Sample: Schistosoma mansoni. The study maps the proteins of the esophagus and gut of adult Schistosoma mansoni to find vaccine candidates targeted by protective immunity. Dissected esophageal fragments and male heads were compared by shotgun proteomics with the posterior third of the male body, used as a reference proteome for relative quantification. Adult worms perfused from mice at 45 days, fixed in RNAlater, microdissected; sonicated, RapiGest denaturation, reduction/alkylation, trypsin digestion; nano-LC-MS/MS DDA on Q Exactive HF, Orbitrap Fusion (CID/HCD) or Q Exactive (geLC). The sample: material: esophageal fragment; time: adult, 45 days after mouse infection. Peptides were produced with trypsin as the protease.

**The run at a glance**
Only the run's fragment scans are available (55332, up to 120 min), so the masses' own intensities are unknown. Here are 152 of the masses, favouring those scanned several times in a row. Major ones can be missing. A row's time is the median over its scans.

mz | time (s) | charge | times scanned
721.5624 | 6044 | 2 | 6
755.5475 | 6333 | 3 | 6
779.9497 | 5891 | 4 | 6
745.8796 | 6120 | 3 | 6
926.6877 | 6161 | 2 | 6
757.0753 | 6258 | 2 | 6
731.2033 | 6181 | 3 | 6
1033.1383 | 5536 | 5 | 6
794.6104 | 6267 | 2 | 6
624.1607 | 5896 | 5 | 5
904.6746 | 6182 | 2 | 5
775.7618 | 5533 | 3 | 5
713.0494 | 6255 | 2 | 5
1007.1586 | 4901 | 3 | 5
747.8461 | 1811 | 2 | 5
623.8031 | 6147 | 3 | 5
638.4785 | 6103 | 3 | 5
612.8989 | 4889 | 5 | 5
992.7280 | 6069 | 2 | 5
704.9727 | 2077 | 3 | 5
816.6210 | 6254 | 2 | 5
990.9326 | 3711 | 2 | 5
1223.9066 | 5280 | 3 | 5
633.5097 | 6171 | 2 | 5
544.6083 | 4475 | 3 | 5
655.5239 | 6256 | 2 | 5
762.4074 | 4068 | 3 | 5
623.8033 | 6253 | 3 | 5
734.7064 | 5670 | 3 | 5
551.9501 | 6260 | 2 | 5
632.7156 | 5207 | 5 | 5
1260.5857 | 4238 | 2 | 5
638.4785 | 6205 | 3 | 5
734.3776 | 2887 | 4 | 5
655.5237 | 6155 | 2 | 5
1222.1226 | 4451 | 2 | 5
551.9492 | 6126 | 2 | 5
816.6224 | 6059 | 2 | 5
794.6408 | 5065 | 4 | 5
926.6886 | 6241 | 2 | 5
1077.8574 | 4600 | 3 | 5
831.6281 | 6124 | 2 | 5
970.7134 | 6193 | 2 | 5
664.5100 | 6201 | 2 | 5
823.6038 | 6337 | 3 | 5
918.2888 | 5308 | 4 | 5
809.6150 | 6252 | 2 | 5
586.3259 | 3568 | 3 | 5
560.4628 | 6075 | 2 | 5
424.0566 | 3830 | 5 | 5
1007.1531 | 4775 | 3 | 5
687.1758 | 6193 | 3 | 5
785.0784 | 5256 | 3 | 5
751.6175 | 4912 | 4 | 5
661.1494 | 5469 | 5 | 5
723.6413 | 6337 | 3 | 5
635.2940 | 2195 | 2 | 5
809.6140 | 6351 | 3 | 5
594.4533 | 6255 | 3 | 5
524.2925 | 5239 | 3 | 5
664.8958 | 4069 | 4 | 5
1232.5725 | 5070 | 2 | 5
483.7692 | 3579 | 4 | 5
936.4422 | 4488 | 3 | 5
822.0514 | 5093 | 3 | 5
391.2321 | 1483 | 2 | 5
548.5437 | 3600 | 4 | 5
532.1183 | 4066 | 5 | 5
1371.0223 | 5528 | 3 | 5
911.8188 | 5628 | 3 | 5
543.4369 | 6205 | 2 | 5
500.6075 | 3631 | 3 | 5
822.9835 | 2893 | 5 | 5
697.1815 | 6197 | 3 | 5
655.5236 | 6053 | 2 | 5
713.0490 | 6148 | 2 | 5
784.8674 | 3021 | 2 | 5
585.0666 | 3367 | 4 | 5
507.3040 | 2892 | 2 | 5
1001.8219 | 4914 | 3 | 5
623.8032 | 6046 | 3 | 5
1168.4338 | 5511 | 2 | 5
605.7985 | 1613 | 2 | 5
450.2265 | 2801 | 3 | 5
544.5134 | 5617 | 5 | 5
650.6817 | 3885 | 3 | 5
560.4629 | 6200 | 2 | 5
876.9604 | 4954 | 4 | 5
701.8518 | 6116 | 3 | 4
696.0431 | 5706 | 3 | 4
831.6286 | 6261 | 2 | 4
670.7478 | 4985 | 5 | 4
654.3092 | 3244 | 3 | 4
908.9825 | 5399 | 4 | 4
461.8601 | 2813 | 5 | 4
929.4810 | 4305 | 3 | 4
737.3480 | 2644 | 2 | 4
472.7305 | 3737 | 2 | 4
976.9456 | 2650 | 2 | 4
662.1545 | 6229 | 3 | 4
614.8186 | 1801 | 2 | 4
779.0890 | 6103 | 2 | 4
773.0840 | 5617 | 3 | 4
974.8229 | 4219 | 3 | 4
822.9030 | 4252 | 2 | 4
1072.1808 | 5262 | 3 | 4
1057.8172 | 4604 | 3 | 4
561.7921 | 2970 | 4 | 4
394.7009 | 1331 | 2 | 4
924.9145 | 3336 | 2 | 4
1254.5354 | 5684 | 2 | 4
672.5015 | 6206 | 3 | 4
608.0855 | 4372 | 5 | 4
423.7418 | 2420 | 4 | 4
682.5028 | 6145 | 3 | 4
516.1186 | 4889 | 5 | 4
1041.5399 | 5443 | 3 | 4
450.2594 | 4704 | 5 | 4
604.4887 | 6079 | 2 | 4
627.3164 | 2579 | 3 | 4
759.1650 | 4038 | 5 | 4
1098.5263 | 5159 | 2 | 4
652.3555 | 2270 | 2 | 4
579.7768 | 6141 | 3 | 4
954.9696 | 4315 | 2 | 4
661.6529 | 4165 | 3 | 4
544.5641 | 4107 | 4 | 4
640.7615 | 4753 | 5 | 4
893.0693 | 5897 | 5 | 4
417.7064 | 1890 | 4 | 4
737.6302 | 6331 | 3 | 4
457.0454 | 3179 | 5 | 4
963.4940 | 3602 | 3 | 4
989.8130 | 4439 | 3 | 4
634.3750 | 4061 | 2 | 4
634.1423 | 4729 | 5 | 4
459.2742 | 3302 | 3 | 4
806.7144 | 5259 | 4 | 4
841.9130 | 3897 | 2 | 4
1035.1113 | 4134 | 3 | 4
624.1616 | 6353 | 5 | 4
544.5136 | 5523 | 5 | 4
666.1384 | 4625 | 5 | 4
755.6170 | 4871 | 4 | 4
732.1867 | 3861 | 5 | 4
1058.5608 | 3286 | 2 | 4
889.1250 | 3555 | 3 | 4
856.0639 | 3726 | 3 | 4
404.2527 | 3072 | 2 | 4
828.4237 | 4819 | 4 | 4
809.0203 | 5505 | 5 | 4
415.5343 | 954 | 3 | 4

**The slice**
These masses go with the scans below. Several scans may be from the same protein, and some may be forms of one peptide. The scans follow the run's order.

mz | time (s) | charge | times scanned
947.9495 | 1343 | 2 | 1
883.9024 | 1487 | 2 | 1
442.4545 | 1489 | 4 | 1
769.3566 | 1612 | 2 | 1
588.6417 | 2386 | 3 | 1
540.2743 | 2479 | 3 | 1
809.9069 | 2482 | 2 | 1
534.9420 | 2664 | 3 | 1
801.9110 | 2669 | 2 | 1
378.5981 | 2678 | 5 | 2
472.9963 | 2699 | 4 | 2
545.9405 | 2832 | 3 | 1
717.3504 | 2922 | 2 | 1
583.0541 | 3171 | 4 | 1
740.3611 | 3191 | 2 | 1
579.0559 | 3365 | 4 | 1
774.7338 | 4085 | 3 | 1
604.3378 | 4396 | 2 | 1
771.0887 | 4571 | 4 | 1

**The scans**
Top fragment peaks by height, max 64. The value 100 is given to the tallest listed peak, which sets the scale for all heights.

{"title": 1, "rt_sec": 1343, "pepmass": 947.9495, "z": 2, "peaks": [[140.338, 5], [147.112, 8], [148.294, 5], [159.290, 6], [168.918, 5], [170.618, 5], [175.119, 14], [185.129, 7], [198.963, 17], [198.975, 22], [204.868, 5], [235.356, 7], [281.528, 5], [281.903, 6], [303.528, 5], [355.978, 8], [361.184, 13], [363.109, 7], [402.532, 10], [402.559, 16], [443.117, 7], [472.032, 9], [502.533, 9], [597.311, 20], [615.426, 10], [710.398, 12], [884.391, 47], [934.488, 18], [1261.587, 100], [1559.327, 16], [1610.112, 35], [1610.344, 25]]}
What each peak is:
* 175.119 = y1
* 361.184 = y3
* 597.311 = y5
* 710.398 = y6
* 934.488 = y8
* 1261.587 = y11
Putative peptide: KTDTSTPDDSHLHVGER
Probability correct: 90%
Alternative assignments: none

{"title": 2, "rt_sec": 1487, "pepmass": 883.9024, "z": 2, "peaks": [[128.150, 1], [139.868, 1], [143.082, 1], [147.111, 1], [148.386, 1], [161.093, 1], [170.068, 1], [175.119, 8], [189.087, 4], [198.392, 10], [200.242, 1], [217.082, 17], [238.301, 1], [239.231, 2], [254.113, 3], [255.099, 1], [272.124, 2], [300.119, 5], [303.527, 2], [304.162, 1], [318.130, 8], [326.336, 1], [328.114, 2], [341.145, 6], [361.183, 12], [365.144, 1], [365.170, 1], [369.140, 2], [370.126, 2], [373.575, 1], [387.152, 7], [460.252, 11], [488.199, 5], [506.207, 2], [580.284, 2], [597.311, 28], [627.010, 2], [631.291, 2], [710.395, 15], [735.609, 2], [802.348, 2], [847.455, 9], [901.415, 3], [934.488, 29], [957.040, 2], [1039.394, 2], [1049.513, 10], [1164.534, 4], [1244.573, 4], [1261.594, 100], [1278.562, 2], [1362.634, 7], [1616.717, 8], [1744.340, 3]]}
Relative to scan 1, this peptide measures about 128.09 Da lighter. Shared peaks include scan 1's y1, y3, y5, y6, y8 and y11.
What each peak is:
* 175.119 = y1
* 304.162 = y2
* 361.183 = y3
* 460.252 = y4
* 597.311 = y5
* 710.395 = y6
* 847.455 = y7
* 934.488 = y8
* 1049.513 = y9
* 1164.534 = y10
* 1261.594 = y11
* 1362.634 = y12
* 217.082 = b2
* 318.130 = b3
* 506.207 = b5
* 580.284 = y5-17
* 1244.573 = y11-17
* 300.119 = b3-18
* 387.152 = b4-18
* 488.199 = b5-18
* 1039.394 = b10-18
* 189.087 = a2
* 328.114 = int PDD
Putative peptide: TDTSTPDDSHLHVGER
Probability correct: 99%
Alternative assignments: none

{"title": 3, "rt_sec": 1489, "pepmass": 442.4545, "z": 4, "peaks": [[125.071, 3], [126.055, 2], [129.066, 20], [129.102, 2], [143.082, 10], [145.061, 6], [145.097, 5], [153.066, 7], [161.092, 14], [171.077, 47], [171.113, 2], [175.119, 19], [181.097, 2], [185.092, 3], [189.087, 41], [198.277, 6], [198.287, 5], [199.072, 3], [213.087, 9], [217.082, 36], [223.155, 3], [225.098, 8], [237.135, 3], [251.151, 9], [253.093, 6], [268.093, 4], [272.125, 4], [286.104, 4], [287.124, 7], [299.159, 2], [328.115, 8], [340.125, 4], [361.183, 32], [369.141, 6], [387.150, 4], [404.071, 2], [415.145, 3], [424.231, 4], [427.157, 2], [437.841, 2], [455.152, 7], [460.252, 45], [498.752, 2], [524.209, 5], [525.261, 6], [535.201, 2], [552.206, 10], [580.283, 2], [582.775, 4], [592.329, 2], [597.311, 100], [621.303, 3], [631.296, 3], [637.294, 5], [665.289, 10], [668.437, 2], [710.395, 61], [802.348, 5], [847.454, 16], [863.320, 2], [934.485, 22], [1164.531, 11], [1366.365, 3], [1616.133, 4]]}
The same neutral mass as scan 2, at another charge and at about the same time. The peaks in common include that scan's y1, y3, y4, y5, y6, y7, y8 and y10.
What each peak is:
* 175.119 = y1
* 361.183 = y3
* 181.097 = y3^2
* 460.252 = y4
* 597.311 = y5
* 299.159 = y5^2
* 710.395 = y6
* 847.454 = y7
* 424.231 = y7^2
* 934.485 = y8
* 525.261 = y9^2
* 1164.531 = y10
* 582.775 = y10^2
* 631.296 = y11^2
* 217.082 = b2
* 580.283 = y5-17
* 199.072 = b2-18
* 387.150 = b4-18
* 189.087 = a2
* 185.092 = int PD-28
* 213.087 = int PD
* 223.155 = int HL-28
* 225.098 = int SH
* 237.135 = int HV
* 251.151 = int HL
* 328.115 = int PDD
* 340.125 = int DSH
* 415.145 = int PDDS
* 455.152 = int DDSH
* 552.206 = int PDDSH
* 665.289 = int PDDSHL
Putative peptide: TDTSTPDDSHLHVGER
Probability correct: 99%
Alternative assignments: none

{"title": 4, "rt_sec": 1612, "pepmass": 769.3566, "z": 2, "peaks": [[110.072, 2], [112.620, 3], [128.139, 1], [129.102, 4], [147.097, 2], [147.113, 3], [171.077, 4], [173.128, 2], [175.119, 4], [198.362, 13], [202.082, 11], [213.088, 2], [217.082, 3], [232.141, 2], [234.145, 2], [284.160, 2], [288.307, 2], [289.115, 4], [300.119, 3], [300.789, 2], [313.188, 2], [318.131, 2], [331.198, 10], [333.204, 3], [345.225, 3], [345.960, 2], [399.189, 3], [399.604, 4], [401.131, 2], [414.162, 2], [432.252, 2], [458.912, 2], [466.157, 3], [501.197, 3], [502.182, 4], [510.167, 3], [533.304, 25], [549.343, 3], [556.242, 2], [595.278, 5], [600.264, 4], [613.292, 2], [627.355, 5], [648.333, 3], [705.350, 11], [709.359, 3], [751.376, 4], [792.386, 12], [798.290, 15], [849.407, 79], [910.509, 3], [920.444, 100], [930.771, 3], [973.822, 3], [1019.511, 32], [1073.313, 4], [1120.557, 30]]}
What each peak is:
* 175.119 = y1
* 232.141 = y2
* 345.225 = y3
* 533.304 = y5
* 648.333 = y6
* 705.350 = y7
* 792.386 = y8
* 849.407 = y9
* 920.444 = y10
* 1019.511 = y11
* 1120.557 = y12
* 202.082 = b2
* 289.115 = b3
* 401.131 = b4-17
* 501.197 = b5-18
* 502.182 = b5-17
* 600.264 = b6-18
* 217.082 = int SE
* 300.119 = int SET-18
* 318.131 = int SET
Putative peptide: SNSETVAGSGDTSIGR
Probability correct: 99%
Alternative assignments: none

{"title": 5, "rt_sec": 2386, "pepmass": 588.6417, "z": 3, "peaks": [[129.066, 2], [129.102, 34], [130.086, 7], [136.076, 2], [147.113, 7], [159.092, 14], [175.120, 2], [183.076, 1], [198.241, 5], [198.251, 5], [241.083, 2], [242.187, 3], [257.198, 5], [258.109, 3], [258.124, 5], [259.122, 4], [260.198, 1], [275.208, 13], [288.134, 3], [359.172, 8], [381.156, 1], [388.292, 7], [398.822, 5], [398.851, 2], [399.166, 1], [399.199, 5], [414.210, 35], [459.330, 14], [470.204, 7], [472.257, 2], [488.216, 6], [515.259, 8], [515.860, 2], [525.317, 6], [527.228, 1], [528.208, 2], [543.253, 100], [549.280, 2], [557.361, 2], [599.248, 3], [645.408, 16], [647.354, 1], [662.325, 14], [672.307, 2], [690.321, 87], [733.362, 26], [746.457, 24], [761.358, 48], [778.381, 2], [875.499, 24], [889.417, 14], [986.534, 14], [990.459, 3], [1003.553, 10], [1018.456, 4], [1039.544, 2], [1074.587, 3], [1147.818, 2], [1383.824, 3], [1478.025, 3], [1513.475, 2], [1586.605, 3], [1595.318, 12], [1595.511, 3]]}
What each peak is:
* 147.113 = y1
* 275.208 = y2
* 388.292 = y3
* 459.330 = y4
* 645.408 = y5
* 746.457 = y6
* 875.499 = y7
* 1003.553 = y8
* 1074.587 = y9
* 414.210 = b4
* 543.253 = b5
* 690.321 = b6
* 761.358 = b7
* 889.417 = b8
* 1018.456 = b9
* 129.102 = y1-18
* 130.086 = y1-17
* 257.198 = y2-18
* 986.534 = y8-17
* 672.307 = b6-18
* 515.259 = a5
* 662.325 = a6
* 733.362 = a7
* 990.459 = a9
* 242.187 = int IK
* 258.109 = int QE
* 258.124 = int WA
* 288.134 = int TW
* 359.172 = int TWA
* 472.257 = int TWAI
* 488.216 = int ETWA
* 159.092 = W immonium
Putative peptide: RAADEFAQETWAIKK
Probability correct: 99%
Alternative assignments: none

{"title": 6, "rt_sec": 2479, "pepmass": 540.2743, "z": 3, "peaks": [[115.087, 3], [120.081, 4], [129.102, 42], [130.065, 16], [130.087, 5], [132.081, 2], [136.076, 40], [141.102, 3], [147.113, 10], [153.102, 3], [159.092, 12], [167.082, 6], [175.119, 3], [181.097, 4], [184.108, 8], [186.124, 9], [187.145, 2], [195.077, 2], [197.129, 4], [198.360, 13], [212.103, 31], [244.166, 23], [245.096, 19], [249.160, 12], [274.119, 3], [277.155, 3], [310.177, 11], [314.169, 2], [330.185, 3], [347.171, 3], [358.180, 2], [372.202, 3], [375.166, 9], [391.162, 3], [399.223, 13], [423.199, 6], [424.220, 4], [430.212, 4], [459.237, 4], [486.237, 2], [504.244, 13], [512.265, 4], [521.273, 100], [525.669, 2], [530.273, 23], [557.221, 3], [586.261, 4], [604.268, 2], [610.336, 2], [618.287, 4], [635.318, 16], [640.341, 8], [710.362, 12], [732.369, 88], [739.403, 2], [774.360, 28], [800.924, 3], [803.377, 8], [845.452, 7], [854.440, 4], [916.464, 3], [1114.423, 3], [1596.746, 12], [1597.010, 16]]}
What each peak is:
* 147.113 = y1
* 310.177 = y2
* 424.220 = y3
* 521.273 = y4
* 635.318 = y5
* 732.369 = y6
* 845.452 = y7
* 186.124 = b2
* 372.202 = b3
* 459.237 = b4
* 530.273 = b5
* 314.169 = b6^2
* 774.360 = b7
* 129.102 = y1-18
* 130.087 = y1-17
* 504.244 = y4-17
* 618.287 = y5-17
* 512.265 = b5-18
* 710.362 = b7-64
* 184.108 = int PN-28
* 212.103 = int PN
* 245.096 = int PM(+15.99)
* 274.119 = int WS
* 358.180 = int PM(+15.99)I
* 375.166 = int PNY
* 423.199 = int PNPN
* 586.261 = int PNPNY
* 136.076 = Y immonium
* 159.092 = W immonium
Putative peptide: GKWSAPM(+15.99)IPNPNYK
Probability correct: 99%
Alternative assignments: none

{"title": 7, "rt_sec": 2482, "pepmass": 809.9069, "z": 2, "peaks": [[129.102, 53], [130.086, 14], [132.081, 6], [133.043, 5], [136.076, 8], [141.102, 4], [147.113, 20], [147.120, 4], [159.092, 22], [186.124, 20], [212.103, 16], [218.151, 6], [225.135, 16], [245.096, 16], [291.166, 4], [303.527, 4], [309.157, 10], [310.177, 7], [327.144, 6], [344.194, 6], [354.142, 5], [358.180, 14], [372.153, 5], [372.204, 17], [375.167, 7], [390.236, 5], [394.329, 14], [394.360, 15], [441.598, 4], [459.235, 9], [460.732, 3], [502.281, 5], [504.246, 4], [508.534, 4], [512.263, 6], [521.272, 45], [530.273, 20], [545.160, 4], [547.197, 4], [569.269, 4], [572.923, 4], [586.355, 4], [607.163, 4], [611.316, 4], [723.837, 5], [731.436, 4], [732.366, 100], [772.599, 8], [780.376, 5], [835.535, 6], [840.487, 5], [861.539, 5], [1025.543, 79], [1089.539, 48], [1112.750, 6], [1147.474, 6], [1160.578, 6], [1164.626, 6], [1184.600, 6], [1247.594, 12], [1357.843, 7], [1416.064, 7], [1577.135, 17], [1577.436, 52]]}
The same neutral mass as scan 6, at another charge and at about the same time. Shared peaks include scan 6's b2, b3, b4, b5, y1, y2, y4 and y6.
What each peak is:
* 147.113 = y1
* 310.177 = y2
* 521.272 = y4
* 732.366 = y6
* 1089.539 = y9
* 1160.578 = y10
* 186.124 = b2
* 372.204 = b3
* 459.235 = b4
* 530.273 = b5
* 129.102 = y1-18
* 130.086 = y1-17
* 504.246 = y4-17
* 1025.543 = y9-64
* 512.263 = b5-18
* 502.281 = a5
* 212.103 = int PN
* 245.096 = int PM(+15.99)
* 309.157 = int PNP
* 358.180 = int PM(+15.99)I
* 375.167 = int PNY
* 136.076 = Y immonium
* 159.092 = W immonium
Putative peptide: GKWSAPM(+15.99)IPNPNYK
Probability correct: 99%
Alternative assignments: none

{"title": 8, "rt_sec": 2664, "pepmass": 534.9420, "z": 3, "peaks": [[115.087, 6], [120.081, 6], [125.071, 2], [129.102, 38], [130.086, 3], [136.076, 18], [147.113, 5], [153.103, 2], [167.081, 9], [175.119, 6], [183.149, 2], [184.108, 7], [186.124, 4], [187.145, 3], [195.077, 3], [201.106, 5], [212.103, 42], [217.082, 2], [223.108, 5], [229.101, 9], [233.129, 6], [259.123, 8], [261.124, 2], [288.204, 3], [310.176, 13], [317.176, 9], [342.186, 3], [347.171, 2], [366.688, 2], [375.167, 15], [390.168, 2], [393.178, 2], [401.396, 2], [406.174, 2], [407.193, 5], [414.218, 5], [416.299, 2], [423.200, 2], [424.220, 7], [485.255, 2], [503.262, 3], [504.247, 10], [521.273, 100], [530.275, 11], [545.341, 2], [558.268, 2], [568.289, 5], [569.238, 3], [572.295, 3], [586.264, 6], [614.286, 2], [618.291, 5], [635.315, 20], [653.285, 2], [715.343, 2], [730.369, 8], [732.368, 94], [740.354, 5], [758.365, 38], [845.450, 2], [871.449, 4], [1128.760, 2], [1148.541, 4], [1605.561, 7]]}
Against scan 7, the neutral mass is about 16.00 Da lighter. Shared peaks include scan 7's b2, b5, y1, y2, y4 and y6.
What each peak is:
* 147.113 = y1
* 310.176 = y2
* 424.220 = y3
* 521.273 = y4
* 635.315 = y5
* 732.368 = y6
* 366.688 = y6^2
* 845.450 = y7
* 186.124 = b2
* 530.275 = b5
* 758.365 = b7
* 871.449 = b8
* 129.102 = y1-18
* 130.086 = y1-17
* 407.193 = y3-17
* 503.262 = y4-18
* 504.247 = y4-17
* 618.291 = y5-17
* 715.343 = y6-17
* 740.354 = b7-18
* 730.369 = a7
* 184.108 = int PN-28
* 201.106 = int PM-28
* 212.103 = int PN
* 229.101 = int PM
* 342.186 = int PMI
* 375.167 = int PNY
* 423.200 = int PNPN
* 586.264 = int PNPNY
* 136.076 = Y immonium
Putative peptide: GKWSAPMIPNPNYK
Probability correct: 99%
Alternative assignments: none

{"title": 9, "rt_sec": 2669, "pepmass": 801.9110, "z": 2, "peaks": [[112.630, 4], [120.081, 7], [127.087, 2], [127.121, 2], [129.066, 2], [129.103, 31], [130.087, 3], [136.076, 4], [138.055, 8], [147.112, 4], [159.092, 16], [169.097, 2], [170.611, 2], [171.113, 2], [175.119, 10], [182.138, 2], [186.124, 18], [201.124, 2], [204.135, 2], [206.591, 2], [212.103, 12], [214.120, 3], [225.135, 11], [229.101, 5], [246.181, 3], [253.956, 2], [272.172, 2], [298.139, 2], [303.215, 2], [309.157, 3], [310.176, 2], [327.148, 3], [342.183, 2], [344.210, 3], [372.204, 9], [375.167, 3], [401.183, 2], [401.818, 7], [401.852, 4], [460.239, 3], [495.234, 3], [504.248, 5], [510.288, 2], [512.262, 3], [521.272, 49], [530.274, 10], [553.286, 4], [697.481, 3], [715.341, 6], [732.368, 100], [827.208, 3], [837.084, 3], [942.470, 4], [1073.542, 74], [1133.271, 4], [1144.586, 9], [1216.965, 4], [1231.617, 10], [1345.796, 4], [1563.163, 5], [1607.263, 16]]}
The same neutral mass as scan 8, at another charge and at about the same time. The peaks in common include that scan's b2, b5, y1, y2, y4 and y6.
What each peak is:
* 147.112 = y1
* 310.176 = y2
* 521.272 = y4
* 732.368 = y6
* 1073.542 = y9
* 1144.586 = y10
* 1231.617 = y11
* 186.124 = b2
* 372.204 = b3
* 530.274 = b5
* 129.103 = y1-18
* 130.087 = y1-17
* 504.248 = y4-17
* 715.341 = y6-17
* 169.097 = b2-17
* 512.262 = b5-18
* 344.210 = a3
* 212.103 = int PN
* 229.101 = int PM
* 309.157 = int PNP
* 342.183 = int PMI
* 375.167 = int PNY
* 136.076 = Y immonium
* 159.092 = W immonium
Putative peptide: GKWSAPMIPNPNYK
Probability correct: 99%
Alternative assignments: none

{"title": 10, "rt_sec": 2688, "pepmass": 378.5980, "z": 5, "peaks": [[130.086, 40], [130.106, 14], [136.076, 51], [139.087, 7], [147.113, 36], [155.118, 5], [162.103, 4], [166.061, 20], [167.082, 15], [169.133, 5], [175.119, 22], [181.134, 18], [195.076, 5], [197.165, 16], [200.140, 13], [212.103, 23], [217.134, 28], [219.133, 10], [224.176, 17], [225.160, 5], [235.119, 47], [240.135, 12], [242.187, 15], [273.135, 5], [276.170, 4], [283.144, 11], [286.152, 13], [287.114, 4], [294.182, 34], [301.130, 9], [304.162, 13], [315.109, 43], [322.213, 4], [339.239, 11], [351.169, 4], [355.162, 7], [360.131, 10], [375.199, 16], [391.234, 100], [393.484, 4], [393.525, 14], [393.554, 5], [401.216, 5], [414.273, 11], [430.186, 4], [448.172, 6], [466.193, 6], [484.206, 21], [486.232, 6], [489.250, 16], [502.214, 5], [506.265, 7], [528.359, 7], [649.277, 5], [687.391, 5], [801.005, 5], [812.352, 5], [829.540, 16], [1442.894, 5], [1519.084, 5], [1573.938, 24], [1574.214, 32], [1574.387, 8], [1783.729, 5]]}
What each peak is:
* 147.113 = y1
* 294.182 = y2
* 391.234 = y3
* 506.265 = y4
* 242.187 = b2
* 339.239 = b3
* 687.391 = b6
* 130.086 = y1-17
* 276.170 = y2-18
* 224.176 = b2-18
* 225.160 = b2-17
* 322.213 = b3-17
* 502.214 = int EEKD
* 136.076 = Y immonium
Putative peptide: KIPNPHYFEEKDPFK
Probability correct: 99%
Alternative assignments: none

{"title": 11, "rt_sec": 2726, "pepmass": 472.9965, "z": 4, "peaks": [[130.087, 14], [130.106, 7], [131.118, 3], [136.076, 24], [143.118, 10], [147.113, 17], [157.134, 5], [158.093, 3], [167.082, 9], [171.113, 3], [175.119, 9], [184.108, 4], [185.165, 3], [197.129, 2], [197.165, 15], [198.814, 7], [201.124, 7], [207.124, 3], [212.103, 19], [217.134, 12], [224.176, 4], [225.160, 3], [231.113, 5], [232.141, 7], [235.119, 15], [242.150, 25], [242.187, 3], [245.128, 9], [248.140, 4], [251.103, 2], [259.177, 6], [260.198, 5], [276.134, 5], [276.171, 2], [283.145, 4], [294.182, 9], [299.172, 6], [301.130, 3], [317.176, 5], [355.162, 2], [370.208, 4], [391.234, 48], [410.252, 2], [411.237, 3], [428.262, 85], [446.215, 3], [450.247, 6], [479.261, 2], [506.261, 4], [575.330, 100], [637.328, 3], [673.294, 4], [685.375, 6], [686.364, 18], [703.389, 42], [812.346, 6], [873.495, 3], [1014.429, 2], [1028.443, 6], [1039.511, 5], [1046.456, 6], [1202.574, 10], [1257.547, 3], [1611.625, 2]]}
The same neutral mass as scan 10, in a different charge state. Shared peaks include scan 10's b2, y1, y2, y3 and y4.
What each peak is:
* 147.113 = y1
* 294.182 = y2
* 391.234 = y3
* 506.261 = y4
* 1039.511 = y8
* 1202.574 = y9
* 242.187 = b2
* 130.087 = y1-17
* 276.171 = y2-18
* 224.176 = b2-18
* 225.160 = b2-17
* 446.215 = int PNPH
* 136.076 = Y immonium
Putative peptide: KIPNPHYFEEKDPFK
Probability correct: 99%
Alternative assignments: none

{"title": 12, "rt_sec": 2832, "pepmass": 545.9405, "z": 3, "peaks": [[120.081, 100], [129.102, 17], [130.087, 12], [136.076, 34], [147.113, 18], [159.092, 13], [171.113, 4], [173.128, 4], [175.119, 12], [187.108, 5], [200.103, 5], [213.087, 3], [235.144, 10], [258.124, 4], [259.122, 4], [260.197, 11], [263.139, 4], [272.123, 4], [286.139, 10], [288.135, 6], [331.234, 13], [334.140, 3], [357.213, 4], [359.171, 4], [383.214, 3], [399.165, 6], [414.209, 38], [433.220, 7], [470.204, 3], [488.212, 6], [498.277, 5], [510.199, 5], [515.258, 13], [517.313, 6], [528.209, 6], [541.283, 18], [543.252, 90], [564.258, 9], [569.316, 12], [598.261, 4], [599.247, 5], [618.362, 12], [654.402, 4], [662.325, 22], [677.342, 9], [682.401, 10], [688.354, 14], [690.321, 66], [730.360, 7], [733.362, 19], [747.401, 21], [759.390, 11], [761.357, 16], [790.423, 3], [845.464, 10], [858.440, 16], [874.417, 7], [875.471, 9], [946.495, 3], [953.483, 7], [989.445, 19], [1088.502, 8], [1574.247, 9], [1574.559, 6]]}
Relative to scan 5, the neutral mass is about 128.10 Da lighter. Recurring here: that scan's b4, b5, b6, b7 and y1. Shifted by that mass: that scan's y4 to 331.234 (y3 here), y5 to 517.313 (y4 here), y6 to 618.362 (y5 here), y7 to 747.401 (y6 here), y9 to 946.495 (y8 here).
What each peak is:
* 147.113 = y1
* 260.197 = y2
* 331.234 = y3
* 517.313 = y4
* 618.362 = y5
* 747.401 = y6
* 946.495 = y8
* 414.209 = b4
* 543.252 = b5
* 690.321 = b6
* 761.357 = b7
* 129.102 = y1-18
* 130.087 = y1-17
* 858.440 = y7-17
* 515.258 = a5
* 662.325 = a6
* 733.362 = a7
* 200.103 = int AQ
* 258.124 = int WA
* 288.135 = int TW
* 359.171 = int TWA
* 488.212 = int ETWA
* 120.081 = F immonium
* 159.092 = W immonium
Putative peptide: RAADEFAQETWAIK
Probability correct: 99%
Alternative assignments: none
Likely interfering peptide: RVNQAIYLLC(+57.02)TGAR (3+), giving y1 175.119, b4 498.277, y5 564.258, b5 569.316, y6 677.342, b6 682.401, y7 790.423, b7 845.464, y8 953.483

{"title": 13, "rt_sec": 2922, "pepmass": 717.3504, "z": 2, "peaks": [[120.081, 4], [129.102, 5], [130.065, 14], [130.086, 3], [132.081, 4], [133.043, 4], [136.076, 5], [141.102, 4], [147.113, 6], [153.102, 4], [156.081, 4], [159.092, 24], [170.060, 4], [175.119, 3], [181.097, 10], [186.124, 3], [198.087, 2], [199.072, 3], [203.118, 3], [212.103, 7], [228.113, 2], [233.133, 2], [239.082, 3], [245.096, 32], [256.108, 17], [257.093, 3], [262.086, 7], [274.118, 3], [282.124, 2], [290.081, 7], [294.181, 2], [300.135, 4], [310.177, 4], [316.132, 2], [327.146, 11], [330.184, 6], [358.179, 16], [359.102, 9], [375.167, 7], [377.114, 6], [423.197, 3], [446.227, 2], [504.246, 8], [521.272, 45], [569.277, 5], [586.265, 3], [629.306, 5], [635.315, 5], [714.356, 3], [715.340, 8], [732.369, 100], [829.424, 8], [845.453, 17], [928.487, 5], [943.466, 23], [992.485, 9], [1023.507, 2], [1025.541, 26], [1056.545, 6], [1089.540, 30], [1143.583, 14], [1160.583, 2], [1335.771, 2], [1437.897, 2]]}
Relative to scan 7, the neutral mass is about 185.11 Da lighter. Recurring here: scan 7's y1, y2, y4, y6, y9 and y10. Moved by the same mass: scan 7's b4 to 274.118 (b2 here).
What each peak is:
* 147.113 = y1
* 310.177 = y2
* 521.272 = y4
* 635.315 = y5
* 732.369 = y6
* 845.453 = y7
* 992.485 = y8
* 1089.540 = y9
* 1160.583 = y10
* 274.118 = b2
* 129.102 = y1-18
* 130.086 = y1-17
* 504.246 = y4-17
* 715.340 = y6-17
* 928.487 = y8-64
* 1025.541 = y9-64
* 256.108 = b2-18
* 327.146 = b3-18
* 212.103 = int PN
* 245.096 = int PM(+15.99)
* 316.132 = int APM(+15.99)
* 358.179 = int PM(+15.99)I
* 375.167 = int PNY
* 423.197 = int PNPN
* 569.277 = int PM(+15.99)IPN
* 586.265 = int PNPNY
* 136.076 = Y immonium
* 159.092 = W immonium
Putative peptide: WSAPM(+15.99)IPNPNYK
Probability correct: 99%
Alternative assignments: none
Likely interfering peptide: C(+57.02)ESINISGSFYR (2+), giving y1 175.119, b2 290.081, b3 377.114, y5 629.306, y7 829.424, y8 943.466, y9 1056.545, y10 1143.583

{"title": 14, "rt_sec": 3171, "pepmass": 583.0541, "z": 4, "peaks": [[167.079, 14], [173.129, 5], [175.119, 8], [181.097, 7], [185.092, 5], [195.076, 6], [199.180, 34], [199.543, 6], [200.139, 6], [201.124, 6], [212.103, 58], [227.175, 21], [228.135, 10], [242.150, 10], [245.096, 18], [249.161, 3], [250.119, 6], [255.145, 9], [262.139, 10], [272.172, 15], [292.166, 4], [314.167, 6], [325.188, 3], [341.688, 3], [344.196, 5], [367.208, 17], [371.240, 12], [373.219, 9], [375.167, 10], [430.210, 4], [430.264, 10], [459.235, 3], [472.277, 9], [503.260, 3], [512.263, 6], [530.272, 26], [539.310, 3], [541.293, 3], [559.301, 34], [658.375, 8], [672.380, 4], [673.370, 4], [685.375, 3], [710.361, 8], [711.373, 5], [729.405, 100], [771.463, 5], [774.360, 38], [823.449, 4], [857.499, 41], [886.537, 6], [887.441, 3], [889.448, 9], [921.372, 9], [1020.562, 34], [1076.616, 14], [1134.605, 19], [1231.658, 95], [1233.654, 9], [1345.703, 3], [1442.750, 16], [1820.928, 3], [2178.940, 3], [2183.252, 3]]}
Compared with scan 6, the neutral mass is about 710.39 Da heavier. Recurring here: scan 6's b4, b5, b6^2 and b7. Shifted by that mass: that scan's y1 to 857.499 (y7 here), y2 to 1020.562 (y8 here), y3 to 1134.605 (y9 here), y4 to 1231.658 (y10 here), y5 to 1345.703 (y11 here).
What each peak is:
* 175.119 = y1
* 272.172 = y2
* 373.219 = y3
* 559.301 = y4
* 672.380 = y5
* 729.405 = y6
* 857.499 = y7
* 1020.562 = y8
* 1134.605 = y9
* 1231.658 = y10
* 1345.703 = y11
* 1442.750 = y12
* 459.235 = b4
* 530.272 = b5
* 314.167 = b6^2
* 774.360 = b7
* 887.441 = b8
* 255.145 = y2-17
* 541.293 = y4-18
* 512.263 = b5-18
* 710.361 = b7-64
* 823.449 = b8-64
* 212.103 = int PN
* 245.096 = int PM(+15.99)
* 292.166 = int YK
* 325.188 = int IPN
* 375.167 = int PNY
* 503.260 = int PNYK
* 673.370 = int PNYKGI
Putative peptide: GKWSAPM(+15.99)IPNPNYKGIWTPR
Probability correct: 99%
Alternative assignments: none

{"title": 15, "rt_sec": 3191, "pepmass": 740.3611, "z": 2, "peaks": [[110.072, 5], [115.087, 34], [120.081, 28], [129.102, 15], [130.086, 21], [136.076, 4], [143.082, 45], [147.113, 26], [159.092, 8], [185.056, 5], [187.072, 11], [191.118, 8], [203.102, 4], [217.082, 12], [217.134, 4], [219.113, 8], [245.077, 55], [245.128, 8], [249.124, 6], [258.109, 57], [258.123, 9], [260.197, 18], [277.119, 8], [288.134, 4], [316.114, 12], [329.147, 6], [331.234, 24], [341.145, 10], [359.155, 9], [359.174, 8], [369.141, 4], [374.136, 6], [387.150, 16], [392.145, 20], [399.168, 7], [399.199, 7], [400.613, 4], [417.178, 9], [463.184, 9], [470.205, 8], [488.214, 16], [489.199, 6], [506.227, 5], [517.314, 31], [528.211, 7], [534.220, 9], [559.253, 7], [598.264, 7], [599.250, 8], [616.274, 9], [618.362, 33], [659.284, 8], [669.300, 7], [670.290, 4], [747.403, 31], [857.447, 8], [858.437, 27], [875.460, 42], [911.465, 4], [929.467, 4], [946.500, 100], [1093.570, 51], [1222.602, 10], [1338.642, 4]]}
Against scan 12, the neutral mass is about 156.09 Da lighter. Shared peaks include that scan's y1, y2, y3, y4, y5, y6 and y8. Shifted by that mass: scan 12's b5 to 387.150 (b4 here), b6 to 534.220 (b5 here).
What each peak is:
* 147.113 = y1
* 260.197 = y2
* 331.234 = y3
* 517.314 = y4
* 618.362 = y5
* 747.403 = y6
* 875.460 = y7
* 946.500 = y8
* 1093.570 = y9
* 1222.602 = y10
* 143.082 = b2
* 258.109 = b3
* 387.150 = b4
* 534.220 = b5
* 129.102 = y1-18
* 130.086 = y1-17
* 857.447 = y7-18
* 858.437 = y7-17
* 929.467 = y8-17
* 369.141 = b4-18
* 115.087 = a2
* 359.155 = a4
* 506.227 = a5
* 187.072 = int AD
* 191.118 = int FA-28
* 217.082 = int DE-28
* 219.113 = int FA
* 245.077 = int DE
* 249.124 = int EF-28
* 258.123 = int WA
* 277.119 = int EF
* 288.134 = int TW
* 316.114 = int ADE
* 329.147 = int AQE
* 359.174 = int TWA
* 374.136 = int DEF-18
* 392.145 = int DEF
* 399.168 = int ETW-18
* 417.178 = int ETW
* 463.184 = int ADEF
* 488.214 = int ETWA
* 120.081 = F immonium
* 159.092 = W immonium
Putative peptide: AADEFAQETWAIK
Probability correct: 99%
Alternative assignments: none

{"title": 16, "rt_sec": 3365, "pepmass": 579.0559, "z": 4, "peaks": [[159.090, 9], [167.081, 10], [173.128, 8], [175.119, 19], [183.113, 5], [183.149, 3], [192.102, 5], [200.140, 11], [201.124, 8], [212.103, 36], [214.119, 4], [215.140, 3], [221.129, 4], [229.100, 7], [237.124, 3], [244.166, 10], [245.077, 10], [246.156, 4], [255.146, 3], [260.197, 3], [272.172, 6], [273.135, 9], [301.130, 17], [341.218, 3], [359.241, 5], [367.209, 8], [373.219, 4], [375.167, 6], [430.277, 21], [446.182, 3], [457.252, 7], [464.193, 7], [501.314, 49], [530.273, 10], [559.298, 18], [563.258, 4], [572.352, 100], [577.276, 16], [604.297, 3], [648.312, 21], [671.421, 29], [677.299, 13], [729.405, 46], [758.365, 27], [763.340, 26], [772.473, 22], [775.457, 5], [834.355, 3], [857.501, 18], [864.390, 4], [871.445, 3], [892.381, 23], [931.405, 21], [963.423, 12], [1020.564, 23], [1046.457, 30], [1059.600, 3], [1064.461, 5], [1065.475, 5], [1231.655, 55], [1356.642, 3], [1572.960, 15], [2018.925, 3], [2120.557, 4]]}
Compared with scan 14, this peptide measures about 15.99 Da lighter. Recurring here: scan 14's y1, y2, y3, y4, y6, y7, y8 and y10. Moved by the same mass: that scan's b7 to 758.365, b8 to 871.445.
What each peak is:
* 175.119 = y1
* 272.172 = y2
* 373.219 = y3
* 559.298 = y4
* 729.405 = y6
* 857.501 = y7
* 1020.564 = y8
* 1231.655 = y10
* 530.273 = b5
* 758.365 = b7
* 871.445 = b8
* 255.146 = y2-17
* 375.167 = int PNY
* 159.090 = W immonium
Putative peptide: GKWSAPMIPNPNYKGIWTPR
Probability correct: 99%
Alternative assignments: none
Likely interfering peptide: HYYLADEATVAAAIAR (3+), giving y2 246.156, b2 301.130, y3 359.241, y4 430.277, b3 464.193, y5 501.314, y6 572.352, b4 577.276, b5 648.312, y7 671.421, b6 763.340, y8 772.473, b7 892.381, b8 963.423

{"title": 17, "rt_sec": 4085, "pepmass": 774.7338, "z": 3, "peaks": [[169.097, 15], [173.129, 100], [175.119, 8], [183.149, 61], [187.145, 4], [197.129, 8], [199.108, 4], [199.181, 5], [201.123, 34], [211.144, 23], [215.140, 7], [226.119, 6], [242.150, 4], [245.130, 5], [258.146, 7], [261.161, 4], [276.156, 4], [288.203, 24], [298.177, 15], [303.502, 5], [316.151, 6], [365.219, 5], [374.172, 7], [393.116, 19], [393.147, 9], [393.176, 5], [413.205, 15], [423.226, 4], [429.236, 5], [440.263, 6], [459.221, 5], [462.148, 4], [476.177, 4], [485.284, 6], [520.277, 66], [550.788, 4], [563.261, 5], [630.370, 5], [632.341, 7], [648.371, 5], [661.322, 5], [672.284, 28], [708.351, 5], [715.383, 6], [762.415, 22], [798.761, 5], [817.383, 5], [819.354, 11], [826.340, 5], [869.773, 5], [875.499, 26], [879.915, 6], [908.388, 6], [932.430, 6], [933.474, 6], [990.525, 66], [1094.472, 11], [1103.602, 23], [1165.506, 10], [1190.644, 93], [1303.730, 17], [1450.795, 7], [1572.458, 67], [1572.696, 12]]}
What each peak is:
* 276.156 = y2
* 423.226 = y3
* 520.277 = y4
* 648.371 = y5
* 762.415 = y6
* 875.499 = y7
* 990.525 = y8
* 1103.602 = y9
* 1190.644 = y10
* 1303.730 = y11
* 1450.795 = y12
* 201.123 = b2
* 298.177 = b3
* 258.146 = y2-18
* 173.129 = a2
* 183.149 = int LP-28
* 211.144 = int LP
* 245.130 = int PF
* 261.161 = int FL
* 316.151 = int LSD
* 374.172 = int PFE
* 413.205 = int PLSD
* 429.236 = int LSID
Putative peptide: SLPLSDSGDFLSIDINKPFEK
Probability correct: 99%
Alternative assignments: none

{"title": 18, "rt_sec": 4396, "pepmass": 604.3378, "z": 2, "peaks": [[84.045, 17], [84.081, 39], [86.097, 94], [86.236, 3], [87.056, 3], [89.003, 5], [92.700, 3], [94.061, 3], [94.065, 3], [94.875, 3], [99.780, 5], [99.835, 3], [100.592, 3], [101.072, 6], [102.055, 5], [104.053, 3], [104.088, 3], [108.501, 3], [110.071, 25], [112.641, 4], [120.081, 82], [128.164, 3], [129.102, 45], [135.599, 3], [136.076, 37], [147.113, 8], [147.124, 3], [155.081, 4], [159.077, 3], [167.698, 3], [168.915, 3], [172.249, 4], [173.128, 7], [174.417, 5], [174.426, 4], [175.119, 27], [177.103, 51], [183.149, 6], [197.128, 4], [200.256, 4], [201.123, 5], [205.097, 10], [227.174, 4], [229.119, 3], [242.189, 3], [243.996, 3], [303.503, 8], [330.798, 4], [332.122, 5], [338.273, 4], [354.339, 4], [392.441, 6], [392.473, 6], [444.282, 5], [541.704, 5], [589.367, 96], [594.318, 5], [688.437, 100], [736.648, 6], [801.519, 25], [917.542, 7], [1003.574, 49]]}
What each peak is:
* 175.119 = y1
* 589.367 = y5
* 688.437 = y6
* 801.519 = y7
* 1003.574 = y9
* 205.097 = b2
* 177.103 = a2
* 201.123 = int DL-28
* 227.174 = int LI
* 229.119 = int DL
* 86.097 = L/I immonium
* 120.081 = F immonium
Putative peptide: GFSDLVSTLIR
Probability correct: 95%
Alternative assignments: none

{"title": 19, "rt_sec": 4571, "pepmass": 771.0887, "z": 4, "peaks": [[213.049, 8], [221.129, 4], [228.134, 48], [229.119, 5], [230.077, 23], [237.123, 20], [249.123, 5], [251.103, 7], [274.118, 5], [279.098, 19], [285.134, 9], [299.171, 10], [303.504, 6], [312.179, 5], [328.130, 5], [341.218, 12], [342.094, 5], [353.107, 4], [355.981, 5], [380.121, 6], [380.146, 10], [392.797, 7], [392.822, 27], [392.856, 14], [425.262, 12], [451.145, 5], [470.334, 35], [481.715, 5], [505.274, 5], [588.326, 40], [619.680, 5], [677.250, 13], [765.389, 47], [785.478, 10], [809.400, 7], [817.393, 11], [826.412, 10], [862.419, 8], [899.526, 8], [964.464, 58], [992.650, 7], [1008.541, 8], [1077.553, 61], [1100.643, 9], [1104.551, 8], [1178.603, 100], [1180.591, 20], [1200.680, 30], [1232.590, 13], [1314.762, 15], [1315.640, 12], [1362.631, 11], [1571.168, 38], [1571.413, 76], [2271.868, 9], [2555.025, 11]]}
What each peak is:
* 312.179 = y2
* 425.262 = y3
* 588.326 = y4
* 817.393 = y6
* 964.464 = y7
* 1077.553 = y8
* 1178.603 = y9
* 1315.640 = y10
* 230.077 = b2
* 677.250 = b6
* 213.049 = b2-17
* 342.094 = b3-17
* 380.146 = int TYD
* 451.145 = int YDGD
Putative peptide: DNEGNFTYDLYDGDFHTLFNDYLHR
Probability correct: 90%
Alternative assignments: none

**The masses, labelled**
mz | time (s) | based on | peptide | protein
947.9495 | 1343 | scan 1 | KTDTSTPDDSHLHVGER | SmIrV1 protein (Q04702)
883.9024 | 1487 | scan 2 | TDTSTPDDSHLHVGER | SmIrV1 protein (Q04702)
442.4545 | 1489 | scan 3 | TDTSTPDDSHLHVGER | SmIrV1 protein (Q04702)
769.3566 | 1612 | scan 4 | SNSETVAGSGDTSIGR | ANK_REP_REGION domain-containing protein (A0A5K4FF85)
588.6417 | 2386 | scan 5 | RAADEFAQETWAIKK | SmIrV1 protein (Q04702)
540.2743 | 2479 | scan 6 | GKWSAPM(+15.99)IPNPNYK | SmIrV1 protein (Q04702)
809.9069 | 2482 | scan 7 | GKWSAPM(+15.99)IPNPNYK | SmIrV1 protein (Q04702)
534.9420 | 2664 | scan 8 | GKWSAPMIPNPNYK | SmIrV1 protein (Q04702)
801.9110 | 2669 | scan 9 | GKWSAPMIPNPNYK | SmIrV1 protein (Q04702)
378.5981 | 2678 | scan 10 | KIPNPHYFEEKDPFK | SmIrV1 protein (Q04702)
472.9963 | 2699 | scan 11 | KIPNPHYFEEKDPFK | SmIrV1 protein (Q04702)
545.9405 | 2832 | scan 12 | RAADEFAQETWAIK | SmIrV1 protein (Q04702)
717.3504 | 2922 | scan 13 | WSAPM(+15.99)IPNPNYK | SmIrV1 protein (Q04702)
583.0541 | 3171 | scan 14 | GKWSAPM(+15.99)IPNPNYKGIWTPR | SmIrV1 protein (Q04702)
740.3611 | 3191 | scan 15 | AADEFAQETWAIK | SmIrV1 protein (Q04702)
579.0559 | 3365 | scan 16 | GKWSAPMIPNPNYKGIWTPR | SmIrV1 protein (Q04702)
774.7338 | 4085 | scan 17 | SLPLSDSGDFLSIDINKPFEK | ANK_REP_REGION domain-containing protein (A0A5K4FF85)
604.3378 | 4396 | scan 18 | GFSDLVSTLIR | Acyl-CoA-binding domain-containing protein 6 (A0A5K4FBL1)
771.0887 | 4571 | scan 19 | DNEGNFTYDLYDGDFHTLFNDYLHR | Acyl-CoA-binding domain-containing protein 6 (A0A5K4FBL1)

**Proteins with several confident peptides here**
- Scans 1, 2, 3, 5, 6, 7, 8, 9, 10, 11, 12, 13, 14, 15 and 16: 9 peptides of SmIrV1 protein (Q04702). These scans cover residues 359-393, 424-438 and 499-515 of its 582 residues.
- Scans 4 and 17: 2 peptides of ANK_REP_REGION domain-containing protein (A0A5K4FF85). These scans cover residues 405-425 and 784-799 of its 1164 residues.
- Scans 18 and 19: 2 peptides of Acyl-CoA-binding domain-containing protein 6 (A0A5K4FBL1). These scans cover residues 168-178 and 220-244 of its 247 residues.